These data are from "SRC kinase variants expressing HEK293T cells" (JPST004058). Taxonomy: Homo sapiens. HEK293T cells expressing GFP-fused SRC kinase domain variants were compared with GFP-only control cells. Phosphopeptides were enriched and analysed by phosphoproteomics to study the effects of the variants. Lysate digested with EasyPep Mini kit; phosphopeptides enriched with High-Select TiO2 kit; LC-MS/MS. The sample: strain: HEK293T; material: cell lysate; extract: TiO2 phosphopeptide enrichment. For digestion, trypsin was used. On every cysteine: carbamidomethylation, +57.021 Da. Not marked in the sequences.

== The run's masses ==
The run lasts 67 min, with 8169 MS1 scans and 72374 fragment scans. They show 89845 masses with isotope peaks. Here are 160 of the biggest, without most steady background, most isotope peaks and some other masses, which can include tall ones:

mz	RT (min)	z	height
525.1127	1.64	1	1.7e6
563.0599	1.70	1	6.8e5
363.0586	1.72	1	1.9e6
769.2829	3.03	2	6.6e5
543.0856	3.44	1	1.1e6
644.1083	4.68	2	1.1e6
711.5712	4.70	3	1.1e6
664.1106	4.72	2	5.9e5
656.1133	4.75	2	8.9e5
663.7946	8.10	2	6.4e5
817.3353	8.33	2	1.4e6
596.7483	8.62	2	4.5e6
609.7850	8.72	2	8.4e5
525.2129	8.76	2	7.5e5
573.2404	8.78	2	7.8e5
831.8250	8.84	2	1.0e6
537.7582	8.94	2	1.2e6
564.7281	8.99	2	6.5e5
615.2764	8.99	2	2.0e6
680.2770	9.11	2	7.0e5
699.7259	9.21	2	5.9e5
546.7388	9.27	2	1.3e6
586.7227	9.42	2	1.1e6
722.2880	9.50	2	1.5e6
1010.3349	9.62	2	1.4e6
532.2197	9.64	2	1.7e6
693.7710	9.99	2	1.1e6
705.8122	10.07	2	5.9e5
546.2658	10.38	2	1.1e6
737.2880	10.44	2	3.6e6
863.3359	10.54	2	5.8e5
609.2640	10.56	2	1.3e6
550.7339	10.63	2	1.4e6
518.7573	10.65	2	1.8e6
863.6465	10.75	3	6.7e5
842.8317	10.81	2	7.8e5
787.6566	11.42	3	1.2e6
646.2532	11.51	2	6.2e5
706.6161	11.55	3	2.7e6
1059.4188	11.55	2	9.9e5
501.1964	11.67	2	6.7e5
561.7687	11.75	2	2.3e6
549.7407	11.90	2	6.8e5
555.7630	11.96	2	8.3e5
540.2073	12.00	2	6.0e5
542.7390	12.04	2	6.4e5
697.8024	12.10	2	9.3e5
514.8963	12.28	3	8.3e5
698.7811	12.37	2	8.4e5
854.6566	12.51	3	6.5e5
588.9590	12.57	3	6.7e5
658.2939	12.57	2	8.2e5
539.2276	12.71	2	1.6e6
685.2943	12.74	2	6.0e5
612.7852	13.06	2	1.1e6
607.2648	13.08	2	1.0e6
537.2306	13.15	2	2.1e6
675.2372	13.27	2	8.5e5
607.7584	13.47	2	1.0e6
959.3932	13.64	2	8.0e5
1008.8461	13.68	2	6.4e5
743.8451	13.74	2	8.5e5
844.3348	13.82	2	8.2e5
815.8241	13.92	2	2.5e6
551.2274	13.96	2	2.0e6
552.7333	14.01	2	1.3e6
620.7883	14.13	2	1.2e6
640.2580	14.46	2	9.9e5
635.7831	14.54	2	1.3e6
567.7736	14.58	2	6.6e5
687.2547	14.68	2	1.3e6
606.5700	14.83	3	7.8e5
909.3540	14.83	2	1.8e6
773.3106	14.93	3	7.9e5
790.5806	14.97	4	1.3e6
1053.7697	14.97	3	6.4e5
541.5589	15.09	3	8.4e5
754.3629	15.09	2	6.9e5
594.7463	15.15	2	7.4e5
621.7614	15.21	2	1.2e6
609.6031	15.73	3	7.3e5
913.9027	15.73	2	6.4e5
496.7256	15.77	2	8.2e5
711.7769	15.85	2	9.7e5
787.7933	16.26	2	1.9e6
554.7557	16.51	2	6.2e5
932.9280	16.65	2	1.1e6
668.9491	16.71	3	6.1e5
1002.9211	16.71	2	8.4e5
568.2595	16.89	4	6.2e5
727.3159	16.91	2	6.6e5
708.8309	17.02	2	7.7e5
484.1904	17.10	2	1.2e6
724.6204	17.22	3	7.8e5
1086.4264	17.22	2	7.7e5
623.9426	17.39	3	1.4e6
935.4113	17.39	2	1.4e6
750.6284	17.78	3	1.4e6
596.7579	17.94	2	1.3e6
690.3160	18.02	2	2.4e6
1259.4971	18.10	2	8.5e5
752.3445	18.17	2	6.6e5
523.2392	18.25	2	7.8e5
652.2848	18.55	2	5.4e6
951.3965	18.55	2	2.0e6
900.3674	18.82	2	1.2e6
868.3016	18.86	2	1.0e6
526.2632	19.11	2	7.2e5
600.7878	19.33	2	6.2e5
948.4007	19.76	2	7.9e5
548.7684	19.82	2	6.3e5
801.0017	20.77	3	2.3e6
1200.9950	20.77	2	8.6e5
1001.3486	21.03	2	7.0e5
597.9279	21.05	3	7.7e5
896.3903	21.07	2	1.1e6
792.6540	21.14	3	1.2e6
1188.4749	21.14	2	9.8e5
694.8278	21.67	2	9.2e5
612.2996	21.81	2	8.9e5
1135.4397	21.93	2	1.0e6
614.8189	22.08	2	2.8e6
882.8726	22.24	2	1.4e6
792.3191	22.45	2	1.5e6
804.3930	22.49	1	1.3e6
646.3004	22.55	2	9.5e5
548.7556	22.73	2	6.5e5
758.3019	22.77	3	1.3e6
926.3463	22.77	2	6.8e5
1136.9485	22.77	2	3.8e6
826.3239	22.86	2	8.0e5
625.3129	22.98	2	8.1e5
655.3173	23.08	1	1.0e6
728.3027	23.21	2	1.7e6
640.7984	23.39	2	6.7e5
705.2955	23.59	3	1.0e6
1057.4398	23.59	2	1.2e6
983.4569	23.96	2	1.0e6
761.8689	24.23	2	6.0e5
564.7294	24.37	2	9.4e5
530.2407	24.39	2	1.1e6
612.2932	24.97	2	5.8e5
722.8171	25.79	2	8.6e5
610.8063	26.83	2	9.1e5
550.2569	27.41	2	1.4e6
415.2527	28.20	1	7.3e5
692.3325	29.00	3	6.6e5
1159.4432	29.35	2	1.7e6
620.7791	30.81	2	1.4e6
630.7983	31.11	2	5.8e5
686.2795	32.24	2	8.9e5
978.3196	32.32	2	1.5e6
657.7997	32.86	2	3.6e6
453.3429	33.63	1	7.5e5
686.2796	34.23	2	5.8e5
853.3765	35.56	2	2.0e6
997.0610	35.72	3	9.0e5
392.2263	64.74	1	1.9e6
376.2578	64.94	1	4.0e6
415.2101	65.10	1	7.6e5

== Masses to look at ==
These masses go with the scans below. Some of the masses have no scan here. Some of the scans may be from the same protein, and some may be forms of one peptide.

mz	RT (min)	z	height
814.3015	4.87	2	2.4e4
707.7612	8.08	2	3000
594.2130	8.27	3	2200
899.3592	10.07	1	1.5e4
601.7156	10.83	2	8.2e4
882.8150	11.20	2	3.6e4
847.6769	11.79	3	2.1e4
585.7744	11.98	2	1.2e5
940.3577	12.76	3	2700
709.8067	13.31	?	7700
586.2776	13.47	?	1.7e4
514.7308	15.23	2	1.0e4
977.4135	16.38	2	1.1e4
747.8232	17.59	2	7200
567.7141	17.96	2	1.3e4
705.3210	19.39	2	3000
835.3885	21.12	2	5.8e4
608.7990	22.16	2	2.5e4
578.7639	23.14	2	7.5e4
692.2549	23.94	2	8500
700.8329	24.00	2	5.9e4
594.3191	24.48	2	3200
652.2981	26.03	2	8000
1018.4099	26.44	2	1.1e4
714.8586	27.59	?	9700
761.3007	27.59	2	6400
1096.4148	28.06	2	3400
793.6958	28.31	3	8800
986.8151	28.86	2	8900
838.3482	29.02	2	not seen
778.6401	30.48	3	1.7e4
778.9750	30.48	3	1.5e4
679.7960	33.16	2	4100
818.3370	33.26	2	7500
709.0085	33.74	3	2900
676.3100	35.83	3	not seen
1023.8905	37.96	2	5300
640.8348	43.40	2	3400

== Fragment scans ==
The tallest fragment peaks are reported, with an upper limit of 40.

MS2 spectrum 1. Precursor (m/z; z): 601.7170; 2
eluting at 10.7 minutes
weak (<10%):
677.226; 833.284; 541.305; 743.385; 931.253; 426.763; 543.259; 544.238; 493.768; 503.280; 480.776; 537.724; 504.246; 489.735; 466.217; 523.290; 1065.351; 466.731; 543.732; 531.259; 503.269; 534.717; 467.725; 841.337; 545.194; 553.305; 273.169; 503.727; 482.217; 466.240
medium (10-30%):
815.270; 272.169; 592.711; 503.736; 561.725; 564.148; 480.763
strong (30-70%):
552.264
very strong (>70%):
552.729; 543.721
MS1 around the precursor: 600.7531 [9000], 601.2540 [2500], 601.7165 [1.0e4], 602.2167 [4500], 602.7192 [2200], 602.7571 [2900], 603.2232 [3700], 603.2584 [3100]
Annotated peaks:
y2 +PR	272.169
y7	841.337
y9 +GS(ph)	1065.351
b5	564.148
b6 +I	677.226
b8 +SS(ph)	931.253
y5-98	541.305
b8-98	833.284
parent-98^2+	552.729
parent-18^2+	592.711
Top hit: HGS(ph)SDISS(ph)PR, medium or HGSS(ph)DISS(ph)PR, very low or HGS(ph)SDIS(ph)SPR, very low
Localization is not certain.

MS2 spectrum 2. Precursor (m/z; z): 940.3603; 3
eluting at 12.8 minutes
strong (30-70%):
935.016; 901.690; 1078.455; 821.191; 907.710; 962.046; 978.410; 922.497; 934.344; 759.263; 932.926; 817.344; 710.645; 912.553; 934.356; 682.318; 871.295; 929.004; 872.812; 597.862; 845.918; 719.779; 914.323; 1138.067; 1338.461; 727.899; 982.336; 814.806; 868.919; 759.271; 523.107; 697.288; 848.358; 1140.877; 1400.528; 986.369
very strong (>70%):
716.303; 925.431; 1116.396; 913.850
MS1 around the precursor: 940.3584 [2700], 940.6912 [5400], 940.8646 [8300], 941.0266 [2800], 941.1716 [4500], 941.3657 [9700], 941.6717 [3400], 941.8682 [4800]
Annotated peaks:
y7	848.358
y9 +TE	1078.455
y16^2+	982.336
b15^2+	871.295
b17^2+ +TE	986.369
b9-98	925.431
parent-98^3+	907.710
parent-18^3+	934.356
Top hit: KAQEAEAQS(ph)EDDDEDTEEEQGEEK, low

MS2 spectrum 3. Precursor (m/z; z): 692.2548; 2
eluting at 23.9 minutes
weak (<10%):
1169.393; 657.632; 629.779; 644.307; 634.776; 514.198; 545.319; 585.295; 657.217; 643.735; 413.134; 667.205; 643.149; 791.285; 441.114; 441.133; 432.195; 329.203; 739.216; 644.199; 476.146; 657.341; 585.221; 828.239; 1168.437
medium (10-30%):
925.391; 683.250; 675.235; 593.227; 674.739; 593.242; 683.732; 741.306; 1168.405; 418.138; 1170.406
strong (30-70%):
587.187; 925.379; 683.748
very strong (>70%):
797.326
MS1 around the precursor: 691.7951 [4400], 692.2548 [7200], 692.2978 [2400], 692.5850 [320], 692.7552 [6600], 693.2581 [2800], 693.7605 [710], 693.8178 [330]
Annotated peaks:
y5	593.242
parent-18^2+	683.250
parent-17^2+	683.748
Top hit: FVS(ph)M(ox)ETDSDEK, low or FVSM(ox)ET(ph)DSDEK, very low
Localization is not certain.

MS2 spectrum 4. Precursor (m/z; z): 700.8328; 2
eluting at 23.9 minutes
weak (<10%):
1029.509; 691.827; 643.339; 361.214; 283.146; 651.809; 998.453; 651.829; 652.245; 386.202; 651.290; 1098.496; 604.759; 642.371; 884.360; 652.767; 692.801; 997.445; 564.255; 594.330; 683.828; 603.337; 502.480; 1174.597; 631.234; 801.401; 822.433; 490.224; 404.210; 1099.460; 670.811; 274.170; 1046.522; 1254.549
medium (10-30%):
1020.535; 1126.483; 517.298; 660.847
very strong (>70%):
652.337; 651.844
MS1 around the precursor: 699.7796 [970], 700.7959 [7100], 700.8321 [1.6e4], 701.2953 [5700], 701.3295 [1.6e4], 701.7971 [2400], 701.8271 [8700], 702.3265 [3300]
Annotated peaks:
y3 +EQK	404.210
y4 +I	517.298
y7 +TGF	822.433
y9 +PT	1020.535
b8	884.360
b9 +I	997.445
b10 +E	1126.483
b11 +Q	1254.549
y3-18	386.202
b3-98	283.146
b9-18^2+	490.224
a10	1098.496
parent-98^2+	651.844
parent-18^2+	691.827
b9 M+1	998.453
Top hit: RGS(ph)PTTGFIEQK, high

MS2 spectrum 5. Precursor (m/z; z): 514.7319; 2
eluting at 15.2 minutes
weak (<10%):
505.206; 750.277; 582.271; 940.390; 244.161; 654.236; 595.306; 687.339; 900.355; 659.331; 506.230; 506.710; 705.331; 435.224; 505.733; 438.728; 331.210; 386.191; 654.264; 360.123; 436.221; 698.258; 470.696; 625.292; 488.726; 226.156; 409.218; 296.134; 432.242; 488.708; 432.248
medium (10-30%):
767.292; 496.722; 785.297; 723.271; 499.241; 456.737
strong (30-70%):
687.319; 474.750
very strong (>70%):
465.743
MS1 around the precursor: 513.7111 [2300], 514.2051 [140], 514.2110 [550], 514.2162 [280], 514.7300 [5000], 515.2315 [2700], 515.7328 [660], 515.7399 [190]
Annotated peaks:
y2 +PK	244.161
y4 +TS	432.242
b5	698.258
b6 +S	785.297
y2-18	226.156
y6-98	687.339
b4-98	499.241
b6-98	687.319
b6-18	767.292
parent-98^2+	465.743
parent-18^2+	505.733
parent-18^2+ M+1	506.230
Top hit: SRS(ph)WTSPK, medium or S(ph)RSWTSPK, very low
Localization is not certain.

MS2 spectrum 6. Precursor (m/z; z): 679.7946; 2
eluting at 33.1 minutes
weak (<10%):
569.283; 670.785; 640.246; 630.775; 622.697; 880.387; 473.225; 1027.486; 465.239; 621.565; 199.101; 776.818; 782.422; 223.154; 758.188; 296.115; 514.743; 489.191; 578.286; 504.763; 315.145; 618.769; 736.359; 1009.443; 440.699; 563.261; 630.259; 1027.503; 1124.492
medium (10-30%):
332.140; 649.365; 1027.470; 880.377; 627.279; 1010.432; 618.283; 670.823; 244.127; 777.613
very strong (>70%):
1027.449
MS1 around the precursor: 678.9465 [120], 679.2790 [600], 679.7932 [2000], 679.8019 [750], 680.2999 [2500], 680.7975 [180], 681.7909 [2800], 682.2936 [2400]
Annotated peaks:
y3 +PES	332.140
b8	880.377
b8^2+	440.699
b9 +F	1027.449
b10 +P	1124.492
b11^2+ +E	627.279
b9-18	1009.443
b9-17	1010.432
b9-98^2+	465.239
b11-98^2+	578.286
b11-18^2+	618.283
b11-17^2+	618.769
parent-18^2+	670.785
Top hit: KTS(ph)PASLDFPES, very low or KTSPAS(ph)LDFPES, very low
Localization is not certain.

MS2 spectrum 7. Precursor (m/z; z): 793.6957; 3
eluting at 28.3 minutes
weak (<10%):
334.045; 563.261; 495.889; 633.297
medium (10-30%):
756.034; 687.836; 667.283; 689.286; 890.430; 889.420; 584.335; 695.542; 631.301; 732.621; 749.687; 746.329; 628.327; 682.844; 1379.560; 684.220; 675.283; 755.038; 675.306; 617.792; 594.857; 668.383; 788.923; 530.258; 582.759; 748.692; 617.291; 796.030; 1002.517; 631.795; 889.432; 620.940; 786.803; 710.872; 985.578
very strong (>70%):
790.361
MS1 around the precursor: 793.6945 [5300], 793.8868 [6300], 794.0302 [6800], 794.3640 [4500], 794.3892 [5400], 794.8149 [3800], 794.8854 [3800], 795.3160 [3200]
Annotated peaks:
y7	790.361
y8 +V	889.432
y9 +I	1002.517
y12^2+ +PGV	628.327
b13^2+	689.286
y6-18	675.306
y14-18^2+	746.329
b5-18	563.261
Top hit: NDHLTSTTSS(ph)PGVIVPESSENK, very low or NDHLTSTTS(ph)SPGVIVPESSENK, very low or NDHLTS(ph)TTSSPGVIVPESSENK, very low or NDHLT(ph)STTSSPGVIVPESSENK, very low
Localization is not certain.

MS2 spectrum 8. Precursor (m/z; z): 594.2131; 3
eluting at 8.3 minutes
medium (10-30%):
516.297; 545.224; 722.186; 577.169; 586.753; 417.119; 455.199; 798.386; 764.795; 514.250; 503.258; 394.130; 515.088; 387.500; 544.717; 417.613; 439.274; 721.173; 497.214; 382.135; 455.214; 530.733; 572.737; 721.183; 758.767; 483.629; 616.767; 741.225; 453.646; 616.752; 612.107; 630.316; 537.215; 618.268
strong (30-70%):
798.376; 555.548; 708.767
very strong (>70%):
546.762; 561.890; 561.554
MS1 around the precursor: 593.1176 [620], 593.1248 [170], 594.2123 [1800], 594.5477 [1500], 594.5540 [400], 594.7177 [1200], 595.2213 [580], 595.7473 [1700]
Annotated peaks: nothing assigned
Top hit: no confident match

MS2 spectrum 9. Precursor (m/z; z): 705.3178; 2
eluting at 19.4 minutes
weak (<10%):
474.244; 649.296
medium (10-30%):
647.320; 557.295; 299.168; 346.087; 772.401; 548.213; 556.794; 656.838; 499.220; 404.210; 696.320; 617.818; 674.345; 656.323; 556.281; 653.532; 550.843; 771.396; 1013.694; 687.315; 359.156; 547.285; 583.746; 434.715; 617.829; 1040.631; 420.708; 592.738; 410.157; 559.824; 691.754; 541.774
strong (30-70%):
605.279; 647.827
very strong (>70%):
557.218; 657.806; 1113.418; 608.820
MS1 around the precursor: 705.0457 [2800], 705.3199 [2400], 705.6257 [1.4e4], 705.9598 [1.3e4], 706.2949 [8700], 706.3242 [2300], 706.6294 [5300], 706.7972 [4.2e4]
Annotated peaks:
y3 +QEK	404.210
y6 +QAA	674.345
y7 +P	771.396
y11^2+	605.279
b4	359.156
y8-98^2+	420.708
y11-98^2+	556.281
parent-98^2+	656.323
parent-18^2+	696.320
Top hit: EATGLS(ph)PQAAQEK, high

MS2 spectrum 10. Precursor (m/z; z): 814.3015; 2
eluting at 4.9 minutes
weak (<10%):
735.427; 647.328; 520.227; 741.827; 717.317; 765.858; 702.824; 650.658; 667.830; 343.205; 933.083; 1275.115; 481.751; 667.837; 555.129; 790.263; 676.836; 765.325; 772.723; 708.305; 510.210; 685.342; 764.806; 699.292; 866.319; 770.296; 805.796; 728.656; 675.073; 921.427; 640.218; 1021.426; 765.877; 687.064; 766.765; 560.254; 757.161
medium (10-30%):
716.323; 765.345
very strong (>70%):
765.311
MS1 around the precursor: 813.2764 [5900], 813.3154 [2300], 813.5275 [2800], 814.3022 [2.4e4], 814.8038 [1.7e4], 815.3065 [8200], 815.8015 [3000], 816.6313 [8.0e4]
Annotated peaks: nothing assigned
Top hit: no reliable match

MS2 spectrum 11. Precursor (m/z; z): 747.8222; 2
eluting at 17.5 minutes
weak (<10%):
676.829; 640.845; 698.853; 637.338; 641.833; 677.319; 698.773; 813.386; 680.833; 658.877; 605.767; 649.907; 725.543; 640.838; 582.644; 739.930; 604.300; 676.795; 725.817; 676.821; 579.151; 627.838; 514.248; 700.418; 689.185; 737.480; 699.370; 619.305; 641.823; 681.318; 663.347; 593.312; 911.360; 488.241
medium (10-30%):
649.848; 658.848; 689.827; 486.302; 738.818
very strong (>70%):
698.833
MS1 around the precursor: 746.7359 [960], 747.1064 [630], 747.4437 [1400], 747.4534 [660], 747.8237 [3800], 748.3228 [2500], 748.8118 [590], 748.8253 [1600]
Annotated peaks:
y4	486.302
b6	604.300
b9-98	911.360
parent-98^2+	698.833
parent-18^2+	738.818
Top hit: RSATSTS(ph)AS(ph)PTLR, very low or RS(ph)ATSTSAS(ph)PTLR, very low or RSATS(ph)TSAS(ph)PTLR, very low
Localization is not certain.

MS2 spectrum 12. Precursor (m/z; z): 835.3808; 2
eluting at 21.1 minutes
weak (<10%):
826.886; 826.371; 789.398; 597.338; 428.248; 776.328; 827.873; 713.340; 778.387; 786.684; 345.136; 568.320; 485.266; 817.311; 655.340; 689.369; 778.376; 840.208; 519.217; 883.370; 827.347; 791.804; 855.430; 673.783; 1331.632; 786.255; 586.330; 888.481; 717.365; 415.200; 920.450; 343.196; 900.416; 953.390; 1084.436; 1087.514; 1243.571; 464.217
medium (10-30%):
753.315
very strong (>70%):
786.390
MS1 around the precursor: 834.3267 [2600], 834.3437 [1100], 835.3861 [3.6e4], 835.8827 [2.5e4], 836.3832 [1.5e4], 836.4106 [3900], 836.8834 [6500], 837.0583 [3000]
Annotated peaks:
y7	753.315
y9 +AE	953.390
y10 +M	1084.436
b4	428.248
b5 +G	485.266
b6 +T	586.330
b7 +M	717.365
y7-98	655.340
y9-98	855.430
y11-98	1087.514
b6-18	568.320
b9-17	900.416
b15-98^2+	713.340
parent-98^2+	786.390
parent-18^2+	826.371
Top hit: KIDAGTMAEPSAS(ph)PSK, low or KIDAGTMAEPSASPS(ph)K, very low or KIDAGTMAEPS(ph)ASPSK, very low
Localization is not certain.

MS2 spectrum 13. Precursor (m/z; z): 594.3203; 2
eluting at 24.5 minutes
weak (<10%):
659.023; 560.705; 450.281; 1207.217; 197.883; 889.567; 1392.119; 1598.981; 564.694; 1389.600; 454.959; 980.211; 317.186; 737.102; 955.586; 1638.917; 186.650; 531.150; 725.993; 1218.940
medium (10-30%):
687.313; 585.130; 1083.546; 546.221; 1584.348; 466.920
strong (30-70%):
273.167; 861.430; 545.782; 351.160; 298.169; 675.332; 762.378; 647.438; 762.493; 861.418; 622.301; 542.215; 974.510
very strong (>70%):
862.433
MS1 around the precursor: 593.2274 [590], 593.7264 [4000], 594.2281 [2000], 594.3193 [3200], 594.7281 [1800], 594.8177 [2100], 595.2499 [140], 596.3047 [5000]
Annotated peaks:
y6	675.332
y7 +S	762.378
y8 +V	861.430
y9 +L	974.510
Top hit: NVLVSEDNVAK, fairly high

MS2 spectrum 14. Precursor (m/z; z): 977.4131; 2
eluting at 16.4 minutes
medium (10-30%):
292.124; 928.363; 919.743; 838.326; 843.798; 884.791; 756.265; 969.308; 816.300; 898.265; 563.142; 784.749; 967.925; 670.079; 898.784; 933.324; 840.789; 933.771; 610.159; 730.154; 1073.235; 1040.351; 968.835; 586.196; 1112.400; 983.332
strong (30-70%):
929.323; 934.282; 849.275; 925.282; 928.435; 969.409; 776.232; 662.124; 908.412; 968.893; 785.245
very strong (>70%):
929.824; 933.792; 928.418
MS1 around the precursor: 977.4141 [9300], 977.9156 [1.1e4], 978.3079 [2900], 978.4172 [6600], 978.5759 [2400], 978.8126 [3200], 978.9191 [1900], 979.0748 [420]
Annotated peaks: nothing assigned
Top hit: none found

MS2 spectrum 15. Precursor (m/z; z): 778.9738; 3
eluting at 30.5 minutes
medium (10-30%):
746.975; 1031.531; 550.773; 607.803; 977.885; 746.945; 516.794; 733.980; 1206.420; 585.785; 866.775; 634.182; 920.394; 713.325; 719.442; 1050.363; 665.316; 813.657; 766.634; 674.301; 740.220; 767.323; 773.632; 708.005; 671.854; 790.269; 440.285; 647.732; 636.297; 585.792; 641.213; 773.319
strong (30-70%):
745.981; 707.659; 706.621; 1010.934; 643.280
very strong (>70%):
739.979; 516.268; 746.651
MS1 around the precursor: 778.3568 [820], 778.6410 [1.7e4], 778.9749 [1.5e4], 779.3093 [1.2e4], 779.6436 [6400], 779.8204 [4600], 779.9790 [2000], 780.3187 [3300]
Annotated peaks: nothing assigned
Top hit: unassigned

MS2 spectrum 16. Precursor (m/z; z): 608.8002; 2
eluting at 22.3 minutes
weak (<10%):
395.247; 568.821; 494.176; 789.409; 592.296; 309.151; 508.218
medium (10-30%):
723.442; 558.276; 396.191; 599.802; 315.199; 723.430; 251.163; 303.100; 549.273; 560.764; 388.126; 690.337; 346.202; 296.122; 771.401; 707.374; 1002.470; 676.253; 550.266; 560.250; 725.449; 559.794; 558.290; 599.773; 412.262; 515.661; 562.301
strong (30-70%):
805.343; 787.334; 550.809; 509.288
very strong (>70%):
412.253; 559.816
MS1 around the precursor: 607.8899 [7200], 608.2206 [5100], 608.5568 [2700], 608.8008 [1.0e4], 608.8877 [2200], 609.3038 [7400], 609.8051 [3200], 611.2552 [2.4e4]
Annotated peaks:
y3 +PAK	315.199
y4 +P	412.253
y7 +PTL	723.442
y10^2+ +PQS(ph)	558.276
b7	805.343
y10-98^2+	509.288
y10-18^2+	549.273
b3-18	309.151
b4-98	396.191
b7-98	707.374
b7-18	787.334
parent-98^2+	559.816
parent-18^2+	599.802
Top hit: TPQS(ph)PTLPPAK, fairly high

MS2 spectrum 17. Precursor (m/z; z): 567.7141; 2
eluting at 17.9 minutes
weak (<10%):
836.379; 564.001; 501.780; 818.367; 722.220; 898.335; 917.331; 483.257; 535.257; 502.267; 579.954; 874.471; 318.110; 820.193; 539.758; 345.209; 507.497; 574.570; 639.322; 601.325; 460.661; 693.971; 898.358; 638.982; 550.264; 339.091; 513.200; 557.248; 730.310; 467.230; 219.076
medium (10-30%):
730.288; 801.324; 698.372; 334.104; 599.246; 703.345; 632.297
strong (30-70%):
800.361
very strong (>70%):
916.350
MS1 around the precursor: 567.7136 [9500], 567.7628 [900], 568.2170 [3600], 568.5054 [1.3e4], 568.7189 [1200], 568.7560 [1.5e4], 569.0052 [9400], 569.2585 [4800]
Annotated peaks:
y3 +PTK	345.209
y5 +SS(ph)	599.246
y6 +M	730.288
y7 +A	801.324
y8 +D	916.350
b2 +SM	219.076
b3 +D	334.104
y7-98	703.345
y8-98	818.367
y8-18	898.335
MDA internal	318.110
Top hit: SMDAMSS(ph)PTK, medium or SMDAMS(ph)SPTK, very low
Localization is not certain.

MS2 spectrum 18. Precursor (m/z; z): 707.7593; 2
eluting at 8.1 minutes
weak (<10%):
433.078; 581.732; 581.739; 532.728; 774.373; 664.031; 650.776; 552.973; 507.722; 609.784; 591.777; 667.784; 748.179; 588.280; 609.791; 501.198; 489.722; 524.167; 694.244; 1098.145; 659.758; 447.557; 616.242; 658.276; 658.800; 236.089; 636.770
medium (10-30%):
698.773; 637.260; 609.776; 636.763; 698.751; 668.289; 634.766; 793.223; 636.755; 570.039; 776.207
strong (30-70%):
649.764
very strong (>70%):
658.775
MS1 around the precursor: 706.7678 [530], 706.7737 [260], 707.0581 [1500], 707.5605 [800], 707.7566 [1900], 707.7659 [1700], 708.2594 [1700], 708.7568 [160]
Annotated peaks:
y9-98^2+	532.728
b5-98	524.167
parent-98^2+	658.775
parent-18^2+	698.751
Top hit: HDSS(ph)DTS(ph)PPRR, very low or HDS(ph)SDTS(ph)PPRR, very low or HDSSDT(ph)S(ph)PPRR, very low or HDSS(ph)DT(ph)SPPRR, very low
Localization is not certain.

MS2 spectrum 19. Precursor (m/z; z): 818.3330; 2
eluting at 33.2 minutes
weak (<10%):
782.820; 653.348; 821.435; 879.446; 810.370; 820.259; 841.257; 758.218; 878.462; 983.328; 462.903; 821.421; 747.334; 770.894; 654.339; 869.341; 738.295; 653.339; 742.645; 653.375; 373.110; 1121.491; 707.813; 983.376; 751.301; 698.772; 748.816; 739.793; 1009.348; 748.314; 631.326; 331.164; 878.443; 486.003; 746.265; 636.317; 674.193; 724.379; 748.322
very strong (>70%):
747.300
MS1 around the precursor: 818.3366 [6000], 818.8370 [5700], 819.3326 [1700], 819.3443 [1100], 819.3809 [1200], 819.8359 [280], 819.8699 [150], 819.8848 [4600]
Annotated peaks:
y5	653.339
y6 +A	724.379
y7 +P	821.435
y8 +G	878.443
y9 +Y(ph)	1121.491
y11^2+ +CD	698.772
y12^2+ +P	747.300
y13^2+ +A	782.820
b6	758.218
b9 +GPA	983.328
y5-17	636.317
y12-18^2+	738.295
Top hit: AAPCDY(ph)GPAPAFYR, high

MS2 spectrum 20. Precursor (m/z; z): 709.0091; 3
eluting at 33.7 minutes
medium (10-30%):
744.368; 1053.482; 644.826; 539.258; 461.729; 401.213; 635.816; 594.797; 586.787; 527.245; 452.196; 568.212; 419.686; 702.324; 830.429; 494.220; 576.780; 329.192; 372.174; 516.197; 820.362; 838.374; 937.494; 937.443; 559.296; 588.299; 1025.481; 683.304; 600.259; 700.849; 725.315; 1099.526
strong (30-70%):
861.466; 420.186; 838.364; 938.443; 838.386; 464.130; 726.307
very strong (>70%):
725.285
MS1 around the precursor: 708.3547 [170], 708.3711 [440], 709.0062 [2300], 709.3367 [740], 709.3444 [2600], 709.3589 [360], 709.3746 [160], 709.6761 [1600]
Annotated peaks:
y6	725.285
y7 +L	838.374
y7^2+	419.686
y8 +V	937.443
y7-18	820.362
Top hit: ELQSQISDTSVVLSM(ox)DNSR, low

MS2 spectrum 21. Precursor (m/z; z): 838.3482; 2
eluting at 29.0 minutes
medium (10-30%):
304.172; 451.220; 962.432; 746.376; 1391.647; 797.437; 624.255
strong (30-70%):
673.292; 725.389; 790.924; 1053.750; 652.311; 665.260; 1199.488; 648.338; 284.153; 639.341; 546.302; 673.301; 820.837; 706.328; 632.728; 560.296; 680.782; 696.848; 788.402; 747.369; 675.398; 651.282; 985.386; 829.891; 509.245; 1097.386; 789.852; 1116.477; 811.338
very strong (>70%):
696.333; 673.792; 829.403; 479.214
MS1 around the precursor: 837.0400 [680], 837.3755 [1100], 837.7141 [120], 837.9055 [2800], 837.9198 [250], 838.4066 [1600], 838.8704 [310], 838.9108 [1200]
Annotated peaks:
y6	811.338
y11^2+	680.782
b4	479.214
a4	451.220
Top hit: DSLYVDGDCTM(ox)DIR, low

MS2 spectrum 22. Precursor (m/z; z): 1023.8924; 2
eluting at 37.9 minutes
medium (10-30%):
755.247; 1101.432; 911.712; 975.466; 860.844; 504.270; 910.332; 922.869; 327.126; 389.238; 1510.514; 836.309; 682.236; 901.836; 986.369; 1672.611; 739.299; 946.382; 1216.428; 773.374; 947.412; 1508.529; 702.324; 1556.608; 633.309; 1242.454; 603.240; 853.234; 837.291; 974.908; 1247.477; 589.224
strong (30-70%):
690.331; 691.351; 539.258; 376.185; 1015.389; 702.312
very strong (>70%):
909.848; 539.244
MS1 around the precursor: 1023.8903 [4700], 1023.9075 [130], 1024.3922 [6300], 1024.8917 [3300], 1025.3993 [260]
Annotated peaks:
y3 +IEK	389.238
y4 +D	504.270
y5 +E	633.309
y6 +G	690.331
y8 +S(ph)E	986.369
y10 +DD	1216.428
y12 +YE	1508.529
y13^2+ +Y	836.309
y14^2+ +F	909.848
b3 +DIF	376.185
b4 +Y	539.244
b5 +Y	702.312
b7 +ED	946.382
y11-98	1247.477
y14-98^2+	860.844
parent-98^2+	974.908
parent-17^2+	1015.389
FYYE internal	603.240
Top hit: DIFYYEDDS(ph)EGEDIEK, high

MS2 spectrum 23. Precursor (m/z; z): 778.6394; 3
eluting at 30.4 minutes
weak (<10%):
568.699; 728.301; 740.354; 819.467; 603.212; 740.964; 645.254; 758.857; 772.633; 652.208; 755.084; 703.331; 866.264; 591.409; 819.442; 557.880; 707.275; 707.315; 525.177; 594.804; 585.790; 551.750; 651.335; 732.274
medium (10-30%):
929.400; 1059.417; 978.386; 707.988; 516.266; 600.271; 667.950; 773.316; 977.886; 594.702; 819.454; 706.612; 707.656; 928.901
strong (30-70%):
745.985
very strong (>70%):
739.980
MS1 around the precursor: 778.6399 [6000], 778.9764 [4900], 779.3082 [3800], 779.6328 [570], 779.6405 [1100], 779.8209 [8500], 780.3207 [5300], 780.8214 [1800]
Annotated peaks:
y7	819.442
y9^2+ +PD	516.266
y17^2+	977.886
y18^2+ +Y	1059.417
y18^3+	706.612
b9^2+	525.177
b10^2+ +S	568.699
b11^2+ +S(ph)	652.208
b15^2+	866.264
y17-98^2+	928.901
b11-98^2+	603.212
parent-98^3+	745.985
parent-18^3+	772.633
y17^2+ M+1	978.386
Top hit: DTYSDRS(ph)GSSS(ph)PDSEITELK, very low or DTYSDRSGS(ph)SS(ph)PDSEITELK, very low or DTYS(ph)DRSGSSS(ph)PDSEITELK, very low or DTYSDRSGSS(ph)S(ph)PDSEITELK, very low
Localization is not certain.

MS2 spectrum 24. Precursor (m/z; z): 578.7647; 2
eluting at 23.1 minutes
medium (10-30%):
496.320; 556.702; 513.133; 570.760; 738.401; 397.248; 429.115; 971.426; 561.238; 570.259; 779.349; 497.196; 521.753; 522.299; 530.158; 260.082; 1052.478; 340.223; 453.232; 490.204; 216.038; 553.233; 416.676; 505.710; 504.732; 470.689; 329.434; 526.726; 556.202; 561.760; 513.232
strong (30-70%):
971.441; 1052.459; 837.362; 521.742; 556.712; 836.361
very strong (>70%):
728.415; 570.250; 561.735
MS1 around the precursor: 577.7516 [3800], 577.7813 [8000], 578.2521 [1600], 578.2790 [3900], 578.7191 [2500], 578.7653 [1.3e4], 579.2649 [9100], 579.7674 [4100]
Annotated peaks:
y3 +LHK	397.248
y4 +V	496.320
y6 +TM	728.415
y7 +Y(ph)	971.441
y8^2+ +A	521.742
b3 +NAY(ph)	429.115
b4 +T	530.158
b8^2+	505.710
y8-17^2+	513.232
b4-17	513.133
b8-17^2+	497.196
parent-17^2+	570.250
Top hit: NAY(ph)TMVLHK, high

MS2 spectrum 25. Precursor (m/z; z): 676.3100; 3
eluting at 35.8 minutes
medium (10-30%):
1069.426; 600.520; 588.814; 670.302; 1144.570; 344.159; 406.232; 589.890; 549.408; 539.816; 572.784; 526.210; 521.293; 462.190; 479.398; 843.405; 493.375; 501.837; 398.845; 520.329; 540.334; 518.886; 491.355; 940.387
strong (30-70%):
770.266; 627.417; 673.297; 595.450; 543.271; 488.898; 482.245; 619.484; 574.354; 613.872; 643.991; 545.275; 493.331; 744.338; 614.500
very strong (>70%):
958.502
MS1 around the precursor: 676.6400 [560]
Annotated peaks:
y4	526.210
y6 +DE	770.266
y8 +GL	940.387
y9 +E	1069.426
b9	958.502
b11 +EG	1144.570
b11^2+	572.784
y8-17^2+	462.190
parent-18^3+	670.302
Top hit: ISHSLYSGIEGLDES(ph)PSR, medium or ISHSLYSGIEGLDESPS(ph)R, very low
Localization is not certain.

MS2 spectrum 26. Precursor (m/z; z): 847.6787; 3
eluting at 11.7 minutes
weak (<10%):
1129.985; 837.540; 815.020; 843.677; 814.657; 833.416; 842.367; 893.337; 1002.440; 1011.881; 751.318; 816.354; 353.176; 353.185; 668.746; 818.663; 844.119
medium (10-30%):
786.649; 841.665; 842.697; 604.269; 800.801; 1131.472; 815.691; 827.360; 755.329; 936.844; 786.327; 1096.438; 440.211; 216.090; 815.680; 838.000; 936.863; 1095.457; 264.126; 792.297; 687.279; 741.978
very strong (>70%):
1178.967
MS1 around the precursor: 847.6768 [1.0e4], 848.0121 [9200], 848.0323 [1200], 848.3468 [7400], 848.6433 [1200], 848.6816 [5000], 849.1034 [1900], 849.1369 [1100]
Annotated peaks:
y16^2+	893.337
y17^2+ +S	936.844
y23^2+	1178.967
y24^3+ +P	818.663
b4	353.185
b5 +S	440.211
b13^2+	604.269
b16^2+ +SQS	755.329
b18^2+ +GS	827.360
b21^2+ +SS(ph)D	1011.881
y13-98^2+	687.279
y14-98^2+	751.318
y23-98^2+	1129.985
parent-98^3+	815.020
parent-18^3+	841.665
Top hit: SPPASSAASADQHSQSGSSS(ph)DNTER, very low or SPPASSAASADQHSQSGSS(ph)SDNTER, very low or SPPASSAASADQHSQSGSSSDNT(ph)ER, very low or SPPASSAASADQHSQSGS(ph)SSDNTER, very low
Localization is not certain.

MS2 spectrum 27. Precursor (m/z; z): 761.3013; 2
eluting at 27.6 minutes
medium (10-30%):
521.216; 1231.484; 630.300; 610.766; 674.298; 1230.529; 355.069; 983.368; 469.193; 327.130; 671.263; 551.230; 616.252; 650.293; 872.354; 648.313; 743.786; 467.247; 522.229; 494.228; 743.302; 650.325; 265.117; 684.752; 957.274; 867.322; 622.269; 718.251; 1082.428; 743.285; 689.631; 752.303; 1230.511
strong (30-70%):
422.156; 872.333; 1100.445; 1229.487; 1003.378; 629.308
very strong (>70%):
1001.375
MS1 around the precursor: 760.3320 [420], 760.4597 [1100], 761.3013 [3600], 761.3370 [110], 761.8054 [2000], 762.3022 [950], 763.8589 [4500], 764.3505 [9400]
Annotated peaks:
y4	629.308
y5 +Y(ph)	872.333
y6 +E	1001.375
y7 +V	1100.445
y8 +E	1229.487
b3 +YEE	422.156
y6-18	983.368
y7-18	1082.428
a2	265.117
Top hit: YEEVEY(ph)YYQR, fairly high

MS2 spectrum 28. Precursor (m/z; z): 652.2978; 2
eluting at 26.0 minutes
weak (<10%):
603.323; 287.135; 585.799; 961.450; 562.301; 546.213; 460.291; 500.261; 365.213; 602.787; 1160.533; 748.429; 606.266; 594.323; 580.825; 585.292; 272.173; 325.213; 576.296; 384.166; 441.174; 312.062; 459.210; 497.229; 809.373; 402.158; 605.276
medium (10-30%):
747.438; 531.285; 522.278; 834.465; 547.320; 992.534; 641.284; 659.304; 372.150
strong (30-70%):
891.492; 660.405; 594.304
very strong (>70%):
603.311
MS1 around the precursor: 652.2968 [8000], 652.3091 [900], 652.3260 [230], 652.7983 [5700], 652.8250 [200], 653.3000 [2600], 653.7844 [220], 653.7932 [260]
Annotated peaks:
y4	460.291
y5 +S	547.320
y6 +L	660.405
y7 +S	747.438
y8 +S	834.465
y9 +G	891.492
y10 +T	992.534
b3 +SGS(ph)	312.062
y7-18^2+	365.213
y11-98^2+	531.285
b5-98	372.150
b7-98	546.213
b8-98	659.304
parent-98^2+	603.311
Top hit: SGS(ph)TGSSLSVSVR, medium or S(ph)GSTGSSLSVSVR, very low
Localization is not certain.

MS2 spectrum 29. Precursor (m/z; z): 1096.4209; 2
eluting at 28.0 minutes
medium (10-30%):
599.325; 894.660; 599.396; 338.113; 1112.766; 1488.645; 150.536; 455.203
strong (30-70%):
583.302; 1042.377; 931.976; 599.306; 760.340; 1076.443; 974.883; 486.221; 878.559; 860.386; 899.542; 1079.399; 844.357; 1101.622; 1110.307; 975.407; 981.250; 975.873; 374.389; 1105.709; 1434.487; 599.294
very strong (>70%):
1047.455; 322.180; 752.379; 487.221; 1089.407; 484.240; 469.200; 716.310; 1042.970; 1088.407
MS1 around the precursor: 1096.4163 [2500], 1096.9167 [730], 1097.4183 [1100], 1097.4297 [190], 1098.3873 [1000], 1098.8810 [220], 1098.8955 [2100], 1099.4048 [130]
Annotated peaks:
y4	484.240
b4	486.221
b5 +L	599.306
b7 +CT	860.386
b8 +D	975.407
b4-17	469.200
Top hit: EDQLLCTDCY(ph)SNEYSSK, low or EDQLLCTDCYS(ph)NEYSSK, very low or EDQLLCT(ph)DCYSNEYSSK, very low
Localization is not certain.

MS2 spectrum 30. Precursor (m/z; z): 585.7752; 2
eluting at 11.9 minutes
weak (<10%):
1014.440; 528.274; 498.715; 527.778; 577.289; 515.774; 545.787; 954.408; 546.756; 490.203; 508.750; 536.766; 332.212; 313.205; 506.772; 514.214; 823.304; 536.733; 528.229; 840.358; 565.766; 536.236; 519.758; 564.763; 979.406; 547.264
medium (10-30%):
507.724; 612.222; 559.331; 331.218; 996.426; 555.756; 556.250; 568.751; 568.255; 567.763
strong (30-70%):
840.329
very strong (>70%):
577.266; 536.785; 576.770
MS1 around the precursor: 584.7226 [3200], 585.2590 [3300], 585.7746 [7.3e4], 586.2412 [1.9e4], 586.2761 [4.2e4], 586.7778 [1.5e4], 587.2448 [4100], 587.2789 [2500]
Annotated peaks:
y2 +RR	331.218
y4 +LD	559.331
y7 +PY(ph)D	1014.440
y7^2+	507.724
b4	612.222
b6 +LD	840.329
b7 +R	996.426
b7^2+	498.715
b6-17	823.304
b7-17	979.406
b7-17^2+	490.203
parent-98^2+	536.785
parent-18^2+	576.770
parent-17^2+	577.266
Top hit: RPY(ph)DLDRR, fairly high

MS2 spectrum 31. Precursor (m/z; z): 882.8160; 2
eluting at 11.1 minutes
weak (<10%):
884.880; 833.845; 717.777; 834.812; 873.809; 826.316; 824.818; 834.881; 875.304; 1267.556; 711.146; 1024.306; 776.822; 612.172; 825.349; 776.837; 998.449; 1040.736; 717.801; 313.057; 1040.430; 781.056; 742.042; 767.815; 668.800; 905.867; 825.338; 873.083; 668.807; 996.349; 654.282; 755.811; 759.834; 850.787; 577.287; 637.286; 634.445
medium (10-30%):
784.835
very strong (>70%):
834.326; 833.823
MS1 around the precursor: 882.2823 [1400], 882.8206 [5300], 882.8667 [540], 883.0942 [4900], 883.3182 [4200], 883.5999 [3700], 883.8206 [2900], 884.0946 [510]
Annotated peaks:
y5	654.282
y8 +KES	998.449
y11 +PDG	1267.556
y12^2+ +S(ph)	717.777
b8	1024.306
b2-18	313.057
b5-98	612.172
parent-98^2+	833.823
parent-18^2+	873.809
parent-98^2+ M+1	834.326
Top hit: SY(ph)S(ph)PDGKESPS(ph)DKK, low or S(ph)YS(ph)PDGKESPS(ph)DKK, very low or SY(ph)S(ph)PDGKES(ph)PSDKK, very low or S(ph)YS(ph)PDGKES(ph)PSDKK, very low
Localization is not certain.

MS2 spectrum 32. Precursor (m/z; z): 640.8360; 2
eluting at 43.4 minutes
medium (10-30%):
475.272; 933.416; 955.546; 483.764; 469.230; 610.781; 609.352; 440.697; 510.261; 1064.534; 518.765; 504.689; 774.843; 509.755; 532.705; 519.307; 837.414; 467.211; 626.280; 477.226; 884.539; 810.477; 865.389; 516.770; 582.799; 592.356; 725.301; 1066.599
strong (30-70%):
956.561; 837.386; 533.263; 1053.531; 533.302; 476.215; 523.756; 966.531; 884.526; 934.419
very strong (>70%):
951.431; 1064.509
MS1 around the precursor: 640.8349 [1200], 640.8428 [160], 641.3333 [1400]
Annotated peaks:
y9	1053.531
b8	951.431
b8^2+	476.215
b9 +L	1064.509
y8-98	884.526
y9-98	955.546
y9-17^2+	518.765
b8-18	933.416
b8-17	934.419
b8-18^2+	467.211
b9-98	966.531
b9-98^2+	483.764
b9-18^2+	523.756
b10-98^2+	533.302
Top hit: NLALS(ph)RESLVV, high

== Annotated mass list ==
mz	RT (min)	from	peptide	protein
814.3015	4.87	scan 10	unassigned	-
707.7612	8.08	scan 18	HDSS(ph)DTS(ph)PPRR (only a guess)	BUD13, if the peptide is right
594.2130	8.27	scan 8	unassigned	-
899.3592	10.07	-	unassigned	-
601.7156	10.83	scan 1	HGS(ph)SDISS(ph)PR (site uncertain)	BUD13
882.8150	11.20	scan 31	SY(ph)S(ph)PDGKESPS(ph)DKK (only a guess)	MATR3, if the peptide is right
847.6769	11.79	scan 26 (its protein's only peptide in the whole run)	SPPASSAASADQHSQSGSSS(ph)DNTER (site uncertain)	YAF2 (rests on one peptide)
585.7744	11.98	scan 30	RPY(ph)DLDRR	SAFB (or a close relative)
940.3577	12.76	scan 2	KAQEAEAQS(ph)EDDDEDTEEEQGEEK (uncertain)	NOM1, if the peptide is right
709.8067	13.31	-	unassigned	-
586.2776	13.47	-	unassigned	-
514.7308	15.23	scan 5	SRS(ph)WTSPK (site uncertain)	SRSF10
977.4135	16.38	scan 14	unassigned	-
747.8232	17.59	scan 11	RSATSTS(ph)AS(ph)PTLR (only a guess)	DNAJC6, if the peptide is right
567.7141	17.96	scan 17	SMDAMSS(ph)PTK (site uncertain)	MACF1
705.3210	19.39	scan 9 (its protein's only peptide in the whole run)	EATGLS(ph)PQAAQEK	ZKSCAN1 (rests on one peptide)
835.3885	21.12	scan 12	KIDAGTMAEPSAS(ph)PSK (site uncertain)	C9orf40
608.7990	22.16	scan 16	TPQS(ph)PTLPPAK	CXADR
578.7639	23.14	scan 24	NAY(ph)TMVLHK	CUL3
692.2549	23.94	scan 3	FVS(ph)M(ox)ETDSDEK (only a guess)	ARFGEF3, if the peptide is right
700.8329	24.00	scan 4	RGS(ph)PTTGFIEQK	FAM83H
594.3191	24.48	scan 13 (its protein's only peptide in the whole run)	NVLVSEDNVAK	CSK (rests on one peptide)
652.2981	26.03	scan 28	SGS(ph)TGSSLSVSVR (site uncertain)	ARFGEF3
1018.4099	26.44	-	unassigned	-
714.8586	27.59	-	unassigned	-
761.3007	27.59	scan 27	YEEVEY(ph)YYQR	KLC1
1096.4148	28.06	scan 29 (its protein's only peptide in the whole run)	EDQLLCTDCY(ph)SNEYSSK (only a guess)	FHL2, if the peptide is right (rests on one peptide)
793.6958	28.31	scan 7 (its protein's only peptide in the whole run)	NDHLTSTTSS(ph)PGVIVPESSENK (only a guess)	GMNN, if the peptide is right (rests on one peptide)
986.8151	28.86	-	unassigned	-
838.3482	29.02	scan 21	DSLYVDGDCTM(ox)DIR (uncertain)	PFN2, if the peptide is right
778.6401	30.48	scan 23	DTYSDRS(ph)GSSS(ph)PDSEITELK (only a guess)	CTPS1, if the peptide is right
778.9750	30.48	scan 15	unassigned	-
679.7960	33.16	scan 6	KTS(ph)PASLDFPES (only a guess)	CHAMP1, if the peptide is right
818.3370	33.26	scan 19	AAPCDY(ph)GPAPAFYR	HOXB6
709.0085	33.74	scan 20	ELQSQISDTSVVLSM(ox)DNSR (uncertain)	KRT7 (or a close relative), if the peptide is right
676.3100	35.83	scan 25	ISHSLYSGIEGLDES(ph)PSR (site uncertain)	PARD3
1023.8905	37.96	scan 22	DIFYYEDDS(ph)EGEDIEK	TTF1
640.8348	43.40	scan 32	NLALS(ph)RESLVV	LSR